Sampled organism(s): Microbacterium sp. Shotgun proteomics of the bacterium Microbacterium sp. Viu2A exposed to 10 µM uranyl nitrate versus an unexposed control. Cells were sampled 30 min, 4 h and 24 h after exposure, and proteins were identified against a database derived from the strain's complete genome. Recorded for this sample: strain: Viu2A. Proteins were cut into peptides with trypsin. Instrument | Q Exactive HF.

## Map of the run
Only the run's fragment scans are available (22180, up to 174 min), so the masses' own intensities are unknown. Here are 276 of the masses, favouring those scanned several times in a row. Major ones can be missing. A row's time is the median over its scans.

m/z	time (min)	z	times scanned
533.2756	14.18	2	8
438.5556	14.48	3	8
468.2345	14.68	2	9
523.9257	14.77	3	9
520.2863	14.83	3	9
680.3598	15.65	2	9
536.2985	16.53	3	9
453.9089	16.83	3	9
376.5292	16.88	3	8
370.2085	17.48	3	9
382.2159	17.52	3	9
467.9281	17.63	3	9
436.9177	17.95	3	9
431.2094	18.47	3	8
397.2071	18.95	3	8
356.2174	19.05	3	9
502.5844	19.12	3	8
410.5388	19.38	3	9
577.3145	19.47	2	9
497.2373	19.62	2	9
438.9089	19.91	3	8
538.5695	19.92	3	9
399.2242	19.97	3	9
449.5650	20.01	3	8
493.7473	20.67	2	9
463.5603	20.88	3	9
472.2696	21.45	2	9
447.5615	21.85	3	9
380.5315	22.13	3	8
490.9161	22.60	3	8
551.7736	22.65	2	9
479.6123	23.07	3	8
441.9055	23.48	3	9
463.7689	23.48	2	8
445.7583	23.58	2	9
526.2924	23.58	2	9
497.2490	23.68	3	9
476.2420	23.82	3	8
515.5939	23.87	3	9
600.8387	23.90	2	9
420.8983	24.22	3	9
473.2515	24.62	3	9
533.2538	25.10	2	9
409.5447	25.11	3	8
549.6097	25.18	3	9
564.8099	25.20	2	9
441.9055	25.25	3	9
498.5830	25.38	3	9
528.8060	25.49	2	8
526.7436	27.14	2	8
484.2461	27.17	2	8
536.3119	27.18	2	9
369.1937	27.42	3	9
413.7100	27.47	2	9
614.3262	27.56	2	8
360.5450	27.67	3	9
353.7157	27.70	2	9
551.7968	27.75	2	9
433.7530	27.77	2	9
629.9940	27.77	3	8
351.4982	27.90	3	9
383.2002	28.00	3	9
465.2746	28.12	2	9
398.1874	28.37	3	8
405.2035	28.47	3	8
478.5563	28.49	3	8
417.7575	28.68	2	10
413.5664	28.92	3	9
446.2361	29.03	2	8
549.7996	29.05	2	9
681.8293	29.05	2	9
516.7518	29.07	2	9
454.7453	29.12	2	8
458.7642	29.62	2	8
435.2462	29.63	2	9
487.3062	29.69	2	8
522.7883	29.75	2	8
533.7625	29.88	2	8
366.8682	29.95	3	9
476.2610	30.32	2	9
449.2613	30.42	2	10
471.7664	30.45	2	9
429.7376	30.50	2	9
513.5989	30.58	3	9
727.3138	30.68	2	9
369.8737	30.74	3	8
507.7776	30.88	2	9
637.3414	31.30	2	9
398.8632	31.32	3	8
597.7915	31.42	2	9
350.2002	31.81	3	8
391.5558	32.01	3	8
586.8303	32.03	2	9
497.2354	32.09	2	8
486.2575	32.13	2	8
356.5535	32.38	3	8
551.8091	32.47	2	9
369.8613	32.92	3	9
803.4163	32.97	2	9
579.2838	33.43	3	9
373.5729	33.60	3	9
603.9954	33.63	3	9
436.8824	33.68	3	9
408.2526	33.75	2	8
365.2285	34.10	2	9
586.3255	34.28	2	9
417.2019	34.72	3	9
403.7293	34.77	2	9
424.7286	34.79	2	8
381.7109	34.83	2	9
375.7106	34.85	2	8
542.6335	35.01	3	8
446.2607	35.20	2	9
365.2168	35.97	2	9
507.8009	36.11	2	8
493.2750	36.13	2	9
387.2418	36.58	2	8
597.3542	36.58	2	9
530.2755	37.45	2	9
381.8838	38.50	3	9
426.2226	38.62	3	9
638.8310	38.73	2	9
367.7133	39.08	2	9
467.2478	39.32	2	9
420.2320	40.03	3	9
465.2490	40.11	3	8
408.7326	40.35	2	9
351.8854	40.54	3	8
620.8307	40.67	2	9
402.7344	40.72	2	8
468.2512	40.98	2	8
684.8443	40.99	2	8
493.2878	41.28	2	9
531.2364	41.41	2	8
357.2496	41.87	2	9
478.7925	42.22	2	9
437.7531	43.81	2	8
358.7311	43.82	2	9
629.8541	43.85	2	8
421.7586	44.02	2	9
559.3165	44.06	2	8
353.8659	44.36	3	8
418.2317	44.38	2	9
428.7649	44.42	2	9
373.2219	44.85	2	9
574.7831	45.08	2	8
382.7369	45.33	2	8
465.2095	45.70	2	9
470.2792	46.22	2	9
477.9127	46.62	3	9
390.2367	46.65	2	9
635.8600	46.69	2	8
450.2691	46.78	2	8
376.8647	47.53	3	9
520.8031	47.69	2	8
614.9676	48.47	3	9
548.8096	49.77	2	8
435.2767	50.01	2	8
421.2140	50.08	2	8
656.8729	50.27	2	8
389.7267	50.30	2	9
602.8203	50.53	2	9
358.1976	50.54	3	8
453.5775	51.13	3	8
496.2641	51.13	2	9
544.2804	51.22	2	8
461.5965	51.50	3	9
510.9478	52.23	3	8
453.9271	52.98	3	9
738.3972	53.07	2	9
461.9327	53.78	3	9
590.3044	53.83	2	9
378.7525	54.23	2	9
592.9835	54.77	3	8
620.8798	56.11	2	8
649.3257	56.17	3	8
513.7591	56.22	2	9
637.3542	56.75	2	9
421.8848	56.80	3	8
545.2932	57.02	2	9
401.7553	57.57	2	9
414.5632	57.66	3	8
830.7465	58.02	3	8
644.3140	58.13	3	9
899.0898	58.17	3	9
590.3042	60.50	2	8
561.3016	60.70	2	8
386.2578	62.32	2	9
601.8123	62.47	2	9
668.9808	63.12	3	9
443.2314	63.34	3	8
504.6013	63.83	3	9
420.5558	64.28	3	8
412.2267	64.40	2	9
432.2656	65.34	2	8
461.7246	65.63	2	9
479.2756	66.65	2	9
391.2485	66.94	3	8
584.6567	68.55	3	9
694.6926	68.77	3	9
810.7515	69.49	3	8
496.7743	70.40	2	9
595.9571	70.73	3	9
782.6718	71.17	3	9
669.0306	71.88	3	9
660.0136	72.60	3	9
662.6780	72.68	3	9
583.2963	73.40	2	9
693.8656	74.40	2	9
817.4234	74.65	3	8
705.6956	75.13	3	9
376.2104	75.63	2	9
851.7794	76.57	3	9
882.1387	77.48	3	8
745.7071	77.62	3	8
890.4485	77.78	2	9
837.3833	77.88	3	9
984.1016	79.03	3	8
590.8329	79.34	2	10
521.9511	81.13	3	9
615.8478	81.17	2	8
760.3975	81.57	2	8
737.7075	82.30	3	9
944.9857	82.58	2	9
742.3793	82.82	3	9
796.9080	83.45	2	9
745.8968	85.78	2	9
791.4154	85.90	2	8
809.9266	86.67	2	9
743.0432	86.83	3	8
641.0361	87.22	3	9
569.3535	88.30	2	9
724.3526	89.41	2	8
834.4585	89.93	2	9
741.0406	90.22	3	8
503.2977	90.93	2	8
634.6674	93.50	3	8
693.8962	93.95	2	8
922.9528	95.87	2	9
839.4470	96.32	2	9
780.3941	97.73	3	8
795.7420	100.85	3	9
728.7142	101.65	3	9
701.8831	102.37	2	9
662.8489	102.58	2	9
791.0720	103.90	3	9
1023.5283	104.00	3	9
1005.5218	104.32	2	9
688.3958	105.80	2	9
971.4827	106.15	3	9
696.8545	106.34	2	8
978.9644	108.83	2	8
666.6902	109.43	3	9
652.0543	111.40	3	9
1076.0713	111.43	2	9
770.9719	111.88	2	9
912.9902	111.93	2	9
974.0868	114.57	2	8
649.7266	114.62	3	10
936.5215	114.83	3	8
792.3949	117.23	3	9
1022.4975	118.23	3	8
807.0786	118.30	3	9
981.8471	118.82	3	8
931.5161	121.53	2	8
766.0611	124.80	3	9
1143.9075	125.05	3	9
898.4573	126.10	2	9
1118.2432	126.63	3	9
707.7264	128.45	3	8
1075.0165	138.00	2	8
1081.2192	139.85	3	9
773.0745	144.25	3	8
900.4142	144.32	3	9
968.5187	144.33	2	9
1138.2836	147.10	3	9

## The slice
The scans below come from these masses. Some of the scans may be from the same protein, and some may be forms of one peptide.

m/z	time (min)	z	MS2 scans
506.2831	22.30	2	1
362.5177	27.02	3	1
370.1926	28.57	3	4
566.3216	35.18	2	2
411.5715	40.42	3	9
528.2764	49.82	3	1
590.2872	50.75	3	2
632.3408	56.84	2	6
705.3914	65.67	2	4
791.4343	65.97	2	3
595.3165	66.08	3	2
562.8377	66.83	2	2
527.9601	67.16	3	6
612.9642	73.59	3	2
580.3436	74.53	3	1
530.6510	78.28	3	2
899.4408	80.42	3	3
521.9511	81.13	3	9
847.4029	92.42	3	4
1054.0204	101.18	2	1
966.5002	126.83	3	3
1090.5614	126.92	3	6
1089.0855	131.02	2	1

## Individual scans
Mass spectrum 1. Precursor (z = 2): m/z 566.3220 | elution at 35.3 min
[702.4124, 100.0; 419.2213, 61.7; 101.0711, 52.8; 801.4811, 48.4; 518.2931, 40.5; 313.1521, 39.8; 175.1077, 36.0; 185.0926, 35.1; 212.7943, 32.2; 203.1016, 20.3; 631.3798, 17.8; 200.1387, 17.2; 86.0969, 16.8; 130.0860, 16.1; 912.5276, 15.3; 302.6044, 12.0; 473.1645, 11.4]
Plausible peptides:
* TTQVALVGGTGK [high]
Source protein: 4-hydroxy-tetrahydrodipicolinate reductase (dapB, A0A4Y4BDY4, Microbacterium maritypicum)
Fragment assignments:
- 86.10: Imm-L/I
- 101.07: Imm-Q
- 130.09: y1-NH3+
- 175.11: a2+
- 185.09: b2-H2O+
- 203.10: b2+
- 313.15: b3-H2O+
- 419.22: y5+
- 518.29: y6+
- 631.38: y7+
- 702.41: y8+
- 801.48: y9+

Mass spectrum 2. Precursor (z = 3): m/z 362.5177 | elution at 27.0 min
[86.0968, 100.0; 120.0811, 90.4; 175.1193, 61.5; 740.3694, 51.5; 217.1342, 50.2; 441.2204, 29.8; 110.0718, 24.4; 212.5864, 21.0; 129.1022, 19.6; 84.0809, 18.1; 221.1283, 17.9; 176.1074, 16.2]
Plausible peptides:
* [+42.0106]-NQRWFHR [very low]
Source protein: 5-deoxyglucuronate isomerase (NS220_09895, A0A147EWZ6, Microbacterium testaceum), if the peptide is right
Fragment assignments:
- 110.07: Imm-H
- 120.08: Imm-F
- 175.12: y1+
- 441.22: b3+

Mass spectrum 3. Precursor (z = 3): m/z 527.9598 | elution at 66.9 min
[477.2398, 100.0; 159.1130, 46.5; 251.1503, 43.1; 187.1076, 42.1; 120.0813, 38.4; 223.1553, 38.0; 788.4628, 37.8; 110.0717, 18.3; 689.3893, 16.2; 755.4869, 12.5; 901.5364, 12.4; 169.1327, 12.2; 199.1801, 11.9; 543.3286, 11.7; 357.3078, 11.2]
Plausible peptides:
* VSEIDHIVLVGGSTR [fairly high]
Source protein: Molecular chaperone DnaK (dnaK, A0ACD4B5A9, Microbacterium maritypicum)
Fragment assignments:
- 110.07: Imm-H
- 159.11: a2+
- 187.11: b2+
- 223.16: internal HI-CO
- 251.15: internal HI
- 477.24: y5+
- 689.39: y7+
- 788.46: y8+
- 901.54: y9+

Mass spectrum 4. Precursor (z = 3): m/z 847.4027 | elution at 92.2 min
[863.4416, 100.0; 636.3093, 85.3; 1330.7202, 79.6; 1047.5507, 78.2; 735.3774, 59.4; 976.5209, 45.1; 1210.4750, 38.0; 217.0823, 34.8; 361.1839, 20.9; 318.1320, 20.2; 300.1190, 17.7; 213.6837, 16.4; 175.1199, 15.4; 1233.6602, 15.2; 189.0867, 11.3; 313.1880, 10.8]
Plausible peptides:
* SETFTTADDNQPSVAIQVFQGER [high]
Source protein: Molecular chaperone DnaK (dnaK, A0ACD4B5A9, Microbacterium maritypicum)
Fragment assignments:
- 175.12: y1+
- 189.09: a2+
- 217.08: b2+
- 300.12: b3-H2O+
- 313.19: internal AIQ
- 318.13: b3+
- 361.18: y3+
- 636.31: y5+
- 735.38: y6+
- 863.44: y7+
- 976.52: y8+
- 1047.55: y9+
- 1210.48: b11+
- 1233.66: y11+
- 1330.72: y12+

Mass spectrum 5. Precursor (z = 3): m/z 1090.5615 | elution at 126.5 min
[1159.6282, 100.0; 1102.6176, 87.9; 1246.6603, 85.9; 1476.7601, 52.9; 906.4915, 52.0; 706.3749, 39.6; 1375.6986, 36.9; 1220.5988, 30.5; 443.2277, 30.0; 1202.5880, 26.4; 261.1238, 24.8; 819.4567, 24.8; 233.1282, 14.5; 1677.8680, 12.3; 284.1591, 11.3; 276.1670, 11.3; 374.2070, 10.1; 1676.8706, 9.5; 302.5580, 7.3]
Plausible peptides:
* ELSSSTSTSINLPYLSLTESGPVSLSETITR [fairly high]
Source protein: Molecular chaperone DnaK (dnaK, A0ACD4B5A9, Microbacterium maritypicum)
Fragment assignments:
- 233.13: internal PY-CO
- 261.12: internal PY
- 276.17: y2+
- 284.16: internal PVS
- 374.21: internal LPY
- 706.37: y6+
- 819.46: y7+
- 906.49: y8+
- 1102.62: y10+
- 1159.63: y11+
- 1202.59: b12-H2O+
- 1220.60: b12+
- 1246.66: y12+
- 1375.70: y13+
- 1476.76: y14+
- 1676.87: y16+
- 1677.87: y16+ 13C

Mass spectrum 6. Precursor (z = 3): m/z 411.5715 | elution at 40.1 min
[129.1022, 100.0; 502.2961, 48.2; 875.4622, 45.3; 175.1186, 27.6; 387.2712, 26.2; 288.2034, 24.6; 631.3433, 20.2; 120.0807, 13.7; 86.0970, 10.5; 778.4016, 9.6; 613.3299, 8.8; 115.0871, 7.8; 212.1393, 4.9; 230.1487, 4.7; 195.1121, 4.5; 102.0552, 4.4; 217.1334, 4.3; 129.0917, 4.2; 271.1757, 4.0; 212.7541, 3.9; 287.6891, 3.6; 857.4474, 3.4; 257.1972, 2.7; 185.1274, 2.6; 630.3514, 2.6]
Plausible peptides:
* TKKPFEDVIR [high]
Source protein: Molecular chaperone DnaK (dnaK, A0ACD4B5A9, Microbacterium maritypicum)
Fragment assignments:
- 86.10: Imm-L/I
- 102.06: Imm-E
- 120.08: Imm-F
- 175.12: y1+
- 212.14: b2-H2O+
- 230.15: b2+
- 257.20: internal KK
- 271.18: y2-NH3+
- 288.20: y2+
- 387.27: y3+
- 502.30: y4+
- 613.33: y5-H2O+
- 631.34: y5+
- 778.40: y6+
- 857.45: y7-H2O+
- 875.46: y7+

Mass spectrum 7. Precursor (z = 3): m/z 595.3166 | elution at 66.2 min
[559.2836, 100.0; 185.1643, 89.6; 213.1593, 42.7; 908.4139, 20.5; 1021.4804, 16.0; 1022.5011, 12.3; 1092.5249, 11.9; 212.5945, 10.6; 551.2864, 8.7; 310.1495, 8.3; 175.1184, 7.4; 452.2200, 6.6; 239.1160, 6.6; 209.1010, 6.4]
Plausible peptides:
* VIVAATHAIFSDPASER [fairly high]
Source protein: Ribose-phosphate diphosphokinase (NMQ05_06000, A0ACD4B9B2, Microbacterium maritypicum)
Fragment assignments:
- 175.12: y1+
- 185.16: a2+
- 209.10: internal HA
- 213.16: b2+
- 310.15: internal ATH
- 559.28: y5+
- 908.41: y8+
- 1021.48: y9+
- 1092.52: y10+

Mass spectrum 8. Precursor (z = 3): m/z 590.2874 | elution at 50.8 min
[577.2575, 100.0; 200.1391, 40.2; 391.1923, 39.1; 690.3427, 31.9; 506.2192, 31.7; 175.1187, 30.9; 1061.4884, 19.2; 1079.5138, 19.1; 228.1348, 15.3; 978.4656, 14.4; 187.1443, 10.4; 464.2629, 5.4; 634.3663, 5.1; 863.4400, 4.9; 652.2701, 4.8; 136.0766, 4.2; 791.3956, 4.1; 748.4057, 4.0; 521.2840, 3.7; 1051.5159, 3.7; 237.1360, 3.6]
Plausible peptides:
* NIVHGINDDTIADTDR [high]
Source protein: Glyceraldehyde-3-phosphate dehydrogenase (F6W70_04825, A0AAD3ZZN4, Microbacterium maritypicum)
Fragment assignments:
- 175.12: y1+
- 200.14: a2+
- 228.13: b2+
- 237.14: internal VH
- 391.19: y3+
- 464.26: b4+
- 506.22: y4+
- 521.28: b5+
- 577.26: y5+
- 634.37: b6+
- 690.34: y6+
- 748.41: b7+
- 791.40: y7+
- 863.44: b8+
- 978.47: b9+
- 1051.52: a10+
- 1079.51: b10+

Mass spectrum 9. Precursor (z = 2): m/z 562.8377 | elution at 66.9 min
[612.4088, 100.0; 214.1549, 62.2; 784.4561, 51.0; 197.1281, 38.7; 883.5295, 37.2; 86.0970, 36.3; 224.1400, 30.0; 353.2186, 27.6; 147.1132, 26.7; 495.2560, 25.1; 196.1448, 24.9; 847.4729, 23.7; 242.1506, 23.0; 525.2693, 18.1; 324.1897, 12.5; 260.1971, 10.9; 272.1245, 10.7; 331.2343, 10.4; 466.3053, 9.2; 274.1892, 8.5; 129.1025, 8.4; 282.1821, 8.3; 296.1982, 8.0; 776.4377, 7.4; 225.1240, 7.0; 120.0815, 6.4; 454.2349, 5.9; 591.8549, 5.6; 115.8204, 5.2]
Plausible peptides:
* QLVGDPALAIK [high]
Source protein: Universal stress protein (NMQ05_02110, A0ACD4B7J3, Microbacterium maritypicum)
Fragment assignments:
- 86.10: Imm-L/I
- 129.10: y1-H2O+
- 147.11: y1+
- 214.15: a2+
- 224.14: b2-H2O+
- 225.12: b2-NH3+
- 242.15: b2+
- 260.20: y2+
- 272.12: internal VGD
- 282.18: internal PAL
- 324.19: b3-NH3+
- 331.23: y3+
- 353.22: internal PALA
- 466.31: internal PALAI
- 495.26: b5-H2O+
- 612.41: y6+
- 776.44: b8-H2O+
- 784.46: y8+
- 847.47: b9-H2O+
- 883.53: y9+

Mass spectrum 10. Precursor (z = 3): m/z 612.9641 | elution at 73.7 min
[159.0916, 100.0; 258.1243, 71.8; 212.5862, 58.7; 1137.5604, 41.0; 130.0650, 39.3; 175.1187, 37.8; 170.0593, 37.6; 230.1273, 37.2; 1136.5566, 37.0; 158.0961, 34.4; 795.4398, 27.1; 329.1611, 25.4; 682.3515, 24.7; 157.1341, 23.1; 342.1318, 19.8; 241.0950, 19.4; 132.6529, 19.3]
Plausible peptides:
* WAALSGDPEDIYKTDR [fairly high]
Source protein: Urocanate hydratase (hutU, A0AAJ6ANV2, Microbacterium maritypicum)
Fragment assignments:
- 159.09: Imm-W
- 175.12: y1+
- 230.13: a2+
- 258.12: b2+
- 329.16: b3+
- 342.13: internal DPE
- 682.35: y5+
- 795.44: y6+
- 1136.56: y9+
- 1137.56: y9+ 13C

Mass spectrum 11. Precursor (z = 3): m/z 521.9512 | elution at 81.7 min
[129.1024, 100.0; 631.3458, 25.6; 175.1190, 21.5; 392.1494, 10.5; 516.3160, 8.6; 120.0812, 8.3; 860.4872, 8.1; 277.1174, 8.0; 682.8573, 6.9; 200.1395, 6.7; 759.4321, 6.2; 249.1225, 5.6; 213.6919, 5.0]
Plausible peptides:
* AKFEDLTKDLLDR [high]
Source protein: Molecular chaperone DnaK (dnaK, A0ACD4B5A9, Microbacterium maritypicum)
Fragment assignments:
- 120.08: Imm-F
- 175.12: y1+
- 200.14: b2+
- 249.12: internal FE-CO
- 277.12: internal FE
- 516.32: y4+
- 631.35: y5+
- 682.86: y11++
- 759.43: y6+
- 860.49: y7+

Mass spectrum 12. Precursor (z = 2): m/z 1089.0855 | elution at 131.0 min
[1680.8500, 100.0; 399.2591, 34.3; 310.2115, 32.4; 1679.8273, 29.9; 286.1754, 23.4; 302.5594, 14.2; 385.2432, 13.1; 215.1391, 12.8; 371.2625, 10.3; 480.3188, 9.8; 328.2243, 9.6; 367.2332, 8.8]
Plausible peptides:
* LTLAVPEYSELTSIEDLVGK [low]
Source protein: Glycine betaine ABC transporter substrate-binding protein (F6W70_16165, A0AAD3WZC9, Microbacterium maritypicum), if the peptide is right
Fragment assignments:
- 215.14: b2+
- 286.18: y3-NH3+
- 310.21: b3-H2O+
- 328.22: b3+
- 371.26: a4+
- 385.24: internal TLAV
- 399.26: b4+
- 480.32: b5-H2O+
- 1679.83: y15+

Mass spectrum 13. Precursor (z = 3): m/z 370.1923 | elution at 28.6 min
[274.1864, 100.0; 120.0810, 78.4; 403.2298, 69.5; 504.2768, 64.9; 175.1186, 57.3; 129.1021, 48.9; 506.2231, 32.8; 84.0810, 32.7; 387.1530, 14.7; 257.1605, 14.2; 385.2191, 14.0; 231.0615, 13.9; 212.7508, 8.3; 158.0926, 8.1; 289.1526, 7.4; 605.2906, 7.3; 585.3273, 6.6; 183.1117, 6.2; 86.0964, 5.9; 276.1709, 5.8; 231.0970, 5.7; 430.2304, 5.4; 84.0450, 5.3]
Plausible peptides:
* FKDDVTEVR [fairly high]
Source protein: Translation initiation factor IF-2 (infB, A0AAD4A005, Microbacterium maritypicum)
Fragment assignments:
- 84.05: Imm-E-H2O
- 84.08: Imm-K-NH3
- 120.08: Imm-F
- 158.09: y1-NH3+
- 175.12: y1+
- 231.06: internal DD
- 231.10: internal TE
- 257.16: y2-NH3+
- 274.19: y2+
- 276.17: b2+
- 385.22: y3-H2O+
- 403.23: y3+
- 504.28: y4+
- 506.22: b4+
- 605.29: b5+

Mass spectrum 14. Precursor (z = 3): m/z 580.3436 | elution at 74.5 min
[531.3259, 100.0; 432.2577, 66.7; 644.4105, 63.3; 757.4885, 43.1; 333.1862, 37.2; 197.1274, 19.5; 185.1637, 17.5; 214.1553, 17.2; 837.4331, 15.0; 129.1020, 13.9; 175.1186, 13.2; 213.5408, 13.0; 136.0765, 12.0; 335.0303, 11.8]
Plausible peptides:
* QLANKLDAQLIVVGTR [fairly high]
Source protein: Universal stress protein (NMQ05_02110, A0ACD4B7J3, Microbacterium maritypicum)
Fragment assignments:
- 175.12: y1+
- 214.16: a2+
- 333.19: y3+
- 432.26: y4+
- 531.33: y5+
- 644.41: y6+
- 757.49: y7+
- 837.43: b8-NH3+

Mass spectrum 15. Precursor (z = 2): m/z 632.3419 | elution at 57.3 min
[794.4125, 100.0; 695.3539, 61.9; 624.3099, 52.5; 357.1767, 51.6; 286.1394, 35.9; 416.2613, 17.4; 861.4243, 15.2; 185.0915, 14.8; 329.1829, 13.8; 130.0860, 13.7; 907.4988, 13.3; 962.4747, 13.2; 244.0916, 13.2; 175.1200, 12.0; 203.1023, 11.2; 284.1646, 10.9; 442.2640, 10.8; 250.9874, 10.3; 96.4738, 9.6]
Plausible peptides:
* IGDAIVAGTAYGR [fairly high]
Source protein: Translation initiation factor IF-2 (infB, A0AAD4A005, Microbacterium maritypicum)
Fragment assignments:
- 175.12: y1+
- 244.09: internal GDA
- 286.14: b3+
- 329.18: a4+
- 357.18: b4+
- 624.31: y6+
- 695.35: y7+
- 794.41: y8+
- 907.50: y9+

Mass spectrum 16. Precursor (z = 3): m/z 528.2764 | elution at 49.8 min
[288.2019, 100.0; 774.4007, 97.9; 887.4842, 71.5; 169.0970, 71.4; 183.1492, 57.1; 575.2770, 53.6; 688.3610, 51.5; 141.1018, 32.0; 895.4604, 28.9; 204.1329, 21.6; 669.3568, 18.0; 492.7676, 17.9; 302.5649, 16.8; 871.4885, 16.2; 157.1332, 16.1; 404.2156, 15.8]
Plausible peptides:
* IGGRPSTPELGDDLR [fairly high]
Source protein: Glycosyltransferase 2-like domain-containing protein (MLI01_16540, A0A4Y4B7K1, Microbacterium maritypicum)
Fragment assignments:
- 288.20: y2+
- 575.28: y5+
- 688.36: y6+
- 895.46: b9+

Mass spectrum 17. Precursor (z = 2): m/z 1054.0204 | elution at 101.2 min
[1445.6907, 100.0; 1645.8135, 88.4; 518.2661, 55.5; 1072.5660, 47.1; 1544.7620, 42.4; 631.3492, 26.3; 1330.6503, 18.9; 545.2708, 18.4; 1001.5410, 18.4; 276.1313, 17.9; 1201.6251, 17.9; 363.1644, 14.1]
Plausible peptides:
* FAGSVTVDEEAEQIIANGTR [high]
Source protein: Glyceraldehyde-3-phosphate dehydrogenase (F6W70_04825, A0AAD3ZZN4, Microbacterium maritypicum)
Fragment assignments:
- 276.13: b3+
- 363.16: b4+
- 518.27: y5+
- 545.27: b6-H2O+
- 631.35: y6+
- 1001.54: y9+
- 1072.57: y10+
- 1201.63: y11+
- 1330.65: y12+
- 1445.69: y13+
- 1544.76: y14+
- 1645.81: y15+

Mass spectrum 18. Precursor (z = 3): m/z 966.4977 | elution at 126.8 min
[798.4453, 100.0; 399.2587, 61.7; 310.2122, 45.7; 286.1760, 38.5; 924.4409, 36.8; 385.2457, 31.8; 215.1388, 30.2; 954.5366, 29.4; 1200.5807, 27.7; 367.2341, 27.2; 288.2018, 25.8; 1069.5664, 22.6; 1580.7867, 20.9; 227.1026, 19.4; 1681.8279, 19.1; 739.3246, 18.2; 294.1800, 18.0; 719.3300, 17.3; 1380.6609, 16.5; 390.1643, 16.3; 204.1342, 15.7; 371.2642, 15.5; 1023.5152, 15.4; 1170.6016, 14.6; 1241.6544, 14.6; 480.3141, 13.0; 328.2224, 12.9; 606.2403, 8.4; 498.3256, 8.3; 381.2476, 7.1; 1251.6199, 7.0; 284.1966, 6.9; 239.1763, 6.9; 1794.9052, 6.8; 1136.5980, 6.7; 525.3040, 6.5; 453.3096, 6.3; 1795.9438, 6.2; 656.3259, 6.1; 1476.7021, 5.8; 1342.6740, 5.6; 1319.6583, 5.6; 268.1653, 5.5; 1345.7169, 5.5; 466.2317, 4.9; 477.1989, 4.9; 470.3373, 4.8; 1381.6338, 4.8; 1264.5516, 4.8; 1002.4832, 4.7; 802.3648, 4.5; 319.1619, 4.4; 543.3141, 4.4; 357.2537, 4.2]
Plausible peptides:
* LTLAVPEYSELTSIEDLVGKGSEFDGK [high]
Source protein: Glycine betaine ABC transporter substrate-binding protein (F6W70_16165, A0AAD3WZC9, Microbacterium maritypicum)
Fragment assignments:
- 204.13: y2+
- 215.14: b2+
- 227.10: internal PE
- 268.17: internal AVP
- 284.20: internal LAV
- 286.18: internal TLA
- 310.21: b3-H2O+
- 319.16: y3+
- 328.22: b3+
- 371.26: a4+
- 381.25: b4-H2O+
- 385.25: internal TLAV
- 390.16: internal PEY
- 399.26: b4+
- 466.23: y4+
- 477.20: internal PEYS
- 480.31: b5-H2O+
- 498.33: b5+
- 606.24: internal PEYSE
- 739.32: y7+
- 924.44: y9+
- 1023.52: y10+
- 1136.60: y11+
- 1200.58: y22++
- 1251.62: y12+
- 1380.66: y13+
- 1476.70: y14-NH3+
- 1580.79: y15+
- 1681.83: y16+
- 1794.91: y17+

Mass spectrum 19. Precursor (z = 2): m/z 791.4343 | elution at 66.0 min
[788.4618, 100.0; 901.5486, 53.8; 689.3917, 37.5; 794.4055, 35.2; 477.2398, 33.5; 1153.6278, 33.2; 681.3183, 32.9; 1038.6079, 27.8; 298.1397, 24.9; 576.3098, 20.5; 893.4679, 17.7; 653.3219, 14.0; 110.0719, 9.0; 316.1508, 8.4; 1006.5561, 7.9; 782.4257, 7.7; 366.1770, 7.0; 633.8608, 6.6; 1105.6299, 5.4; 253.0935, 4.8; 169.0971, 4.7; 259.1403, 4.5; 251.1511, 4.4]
The same neutral mass as scan 3, in a different charge state. The peaks in common include scan 3's y5+, y7+, y8+ and y9+.
Plausible peptides:
* VSEIDHIVLVGGSTR [high]
Source protein: Molecular chaperone DnaK (dnaK, A0ACD4B5A9, Microbacterium maritypicum)
Fragment assignments:
- 110.07: Imm-H
- 169.10: b2-H2O+
- 251.15: internal HI
- 253.09: internal DH
- 259.14: y2-NH3+
- 298.14: b3-H2O+
- 316.15: b3+
- 366.18: internal IDH
- 477.24: y5+
- 576.31: y6+
- 633.86: y12++
- 653.32: a6+
- 681.32: b6+
- 689.39: y7+
- 782.43: precursor-H2O++
- 788.46: y8+
- 794.41: b7+
- 893.47: b8+
- 901.55: y9+
- 1006.56: b9+
- 1038.61: y10+
- 1105.63: b10+
- 1153.63: y11+

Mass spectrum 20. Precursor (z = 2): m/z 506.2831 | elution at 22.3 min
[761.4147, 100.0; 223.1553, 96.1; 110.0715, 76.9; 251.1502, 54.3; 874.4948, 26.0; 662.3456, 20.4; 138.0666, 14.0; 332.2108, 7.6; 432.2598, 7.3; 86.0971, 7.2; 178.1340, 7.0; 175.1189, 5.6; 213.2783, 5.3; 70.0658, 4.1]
Plausible peptides:
* HIVTEAVSR [high]
Source protein: NAD(P)H-binding protein (PWF71_12820, A0AAJ5V9B4, Microbacterium maritypicum)
Fragment assignments:
- 86.10: Imm-L/I
- 110.07: Imm-H
- 175.12: y1+
- 223.16: a2+
- 251.15: b2+
- 332.21: b3-H2O+
- 432.26: y4+
- 662.35: y6+
- 761.41: y7+
- 874.49: y8+

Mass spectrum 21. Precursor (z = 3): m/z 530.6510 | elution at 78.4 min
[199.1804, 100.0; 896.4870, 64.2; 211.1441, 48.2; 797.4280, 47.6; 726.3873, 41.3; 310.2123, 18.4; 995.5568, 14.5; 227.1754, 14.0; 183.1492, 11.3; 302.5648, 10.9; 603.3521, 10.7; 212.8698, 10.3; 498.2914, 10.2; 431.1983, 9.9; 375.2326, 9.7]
Plausible peptides:
* LLSAPLVVAHVDVTR [high]
Source protein: Universal stress protein (NMQ05_02110, A0ACD4B7J3, Microbacterium maritypicum)
Fragment assignments:
- 183.15: internal PL-CO
- 199.18: a2+
- 211.14: internal PL
- 227.18: b2+
- 310.21: internal PLV
- 375.23: y3+
- 498.29: y9++
- 603.35: y11++
- 726.39: y6+
- 797.43: y7+
- 896.49: y8+
- 995.56: y9+

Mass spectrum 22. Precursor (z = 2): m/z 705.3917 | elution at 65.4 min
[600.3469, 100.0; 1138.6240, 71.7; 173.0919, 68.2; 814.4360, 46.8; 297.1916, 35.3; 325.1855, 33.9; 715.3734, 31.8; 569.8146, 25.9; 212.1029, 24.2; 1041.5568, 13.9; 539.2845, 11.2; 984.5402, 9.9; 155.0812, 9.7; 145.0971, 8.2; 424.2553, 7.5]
Plausible peptides:
* TAVPGGIVDPVASAR [high]
Source protein: Uncharacterized protein (NMQ05_16310, A0ACD4B5J6, Microbacterium maritypicum)
Fragment assignments:
- 145.10: a2+
- 155.08: b2-H2O+
- 173.09: b2+
- 212.10: internal PGG
- 325.19: internal AVPG
- 424.26: internal PGGIV
- 539.28: internal PGGIVD
- 569.81: y12++
- 600.35: y6+
- 715.37: y7+
- 814.44: y8+
- 984.54: y10+
- 1041.56: y11+
- 1138.62: y12+

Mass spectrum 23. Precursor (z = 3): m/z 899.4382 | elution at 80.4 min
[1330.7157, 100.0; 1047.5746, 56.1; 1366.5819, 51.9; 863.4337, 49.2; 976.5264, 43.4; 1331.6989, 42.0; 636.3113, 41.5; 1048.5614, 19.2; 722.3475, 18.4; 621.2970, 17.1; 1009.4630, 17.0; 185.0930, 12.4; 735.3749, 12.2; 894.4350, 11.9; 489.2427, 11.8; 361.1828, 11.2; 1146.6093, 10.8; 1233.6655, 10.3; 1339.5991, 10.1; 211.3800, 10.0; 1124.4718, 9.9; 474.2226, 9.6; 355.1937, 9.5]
Against scan 4, the neutral mass is about 156.11 Da heavier. Shared peaks include scan 4's y3+, y5+, y6+, y7+, y8+, y9+, y11+ and y12+. Shifted by that mass: scan 4's b11+ to 1366.58 (b12+ here).
Plausible peptides:
* RSETFTTADDNQPSVAIQVFQGER [high]
Source protein: Molecular chaperone DnaK (dnaK, A0ACD4B5A9, Microbacterium maritypicum)
Fragment assignments:
- 185.09: internal PS
- 361.18: y3+
- 474.22: b4+
- 489.24: y4+
- 621.30: b5+
- 636.31: y5+
- 722.35: b6+
- 735.37: y6+
- 863.43: y7+
- 894.44: b8+
- 976.53: y8+
- 1009.46: b9+
- 1047.57: y9+
- 1124.47: b10+
- 1146.61: y10+
- 1233.67: y11+
- 1330.72: y12+
- 1366.58: b12+

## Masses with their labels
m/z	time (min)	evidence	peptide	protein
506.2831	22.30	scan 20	HIVTEAVSR	NAD(P)H-binding protein (A0AAJ5V9B4)
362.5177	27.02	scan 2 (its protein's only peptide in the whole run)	[+42.0106]-NQRWFHR (only a guess)	5-deoxyglucuronate isomerase (A0A147EWZ6), if the peptide is right (rests on one peptide)
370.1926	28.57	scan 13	FKDDVTEVR	infB
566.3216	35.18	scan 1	TTQVALVGGTGK	dapB
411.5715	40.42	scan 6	TKKPFEDVIR	dnaK
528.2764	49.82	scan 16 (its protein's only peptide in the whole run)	IGGRPSTPELGDDLR	Glycosyltransferase 2-like domain-containing protein (A0A4Y4B7K1) (rests on one peptide)
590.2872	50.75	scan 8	NIVHGINDDTIADTDR	Glyceraldehyde-3-phosphate dehydrogenase (A0AAD3ZZN4)
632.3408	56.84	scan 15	IGDAIVAGTAYGR	infB
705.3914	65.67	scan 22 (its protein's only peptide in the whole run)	TAVPGGIVDPVASAR	Uncharacterized protein (A0ACD4B5J6) (rests on one peptide)
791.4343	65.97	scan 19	VSEIDHIVLVGGSTR	dnaK
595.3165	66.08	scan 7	VIVAATHAIFSDPASER	Ribose-phosphate diphosphokinase (A0ACD4B9B2)
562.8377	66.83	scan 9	QLVGDPALAIK	Universal stress protein (A0ACD4B7J3)
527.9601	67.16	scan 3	VSEIDHIVLVGGSTR	dnaK
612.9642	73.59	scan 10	WAALSGDPEDIYKTDR	hutU
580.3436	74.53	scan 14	QLANKLDAQLIVVGTR	Universal stress protein (A0ACD4B7J3)
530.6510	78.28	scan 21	LLSAPLVVAHVDVTR	Universal stress protein (A0ACD4B7J3)
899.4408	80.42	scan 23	RSETFTTADDNQPSVAIQVFQGER	dnaK
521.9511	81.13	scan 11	AKFEDLTKDLLDR	dnaK
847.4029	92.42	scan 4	SETFTTADDNQPSVAIQVFQGER	dnaK
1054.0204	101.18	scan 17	FAGSVTVDEEAEQIIANGTR	Glyceraldehyde-3-phosphate dehydrogenase (A0AAD3ZZN4)
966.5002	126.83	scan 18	LTLAVPEYSELTSIEDLVGKGSEFDGK	Glycine betaine ABC transporter substrate-binding protein (A0AAD3WZC9)
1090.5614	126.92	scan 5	ELSSSTSTSINLPYLSLTESGPVSLSETITR	dnaK
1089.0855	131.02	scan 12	LTLAVPEYSELTSIEDLVGK (uncertain)	Glycine betaine ABC transporter substrate-binding protein (A0AAD3WZC9), if the peptide is right

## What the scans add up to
- Scans 3, 4, 5, 6, 11, 19 and 23: 6 peptides of Molecular chaperone DnaK (dnaK, A0ACD4B5A9, Microbacterium maritypicum). These scans cover residues 248-301, 307-321 and 398-421 of its 621 residues.
- Scans 8 and 17: 2 peptides of Glyceraldehyde-3-phosphate dehydrogenase (F6W70_04825, A0AAD3ZZN4, Microbacterium maritypicum). These scans cover residues 183-202 and 263-278 of its 482 residues.
- Scans 9, 14 and 21: 3 peptides of Universal stress protein (NMQ05_02110, A0ACD4B7J3, Microbacterium maritypicum). These scans cover residues 44-58 and 107-133 of its 181 residues.
- Scans 13 and 15: 2 peptides of Translation initiation factor IF-2 (infB, A0AAD4A005, Microbacterium maritypicum). These scans cover residues 621-633 and 879-887 of its 919 residues.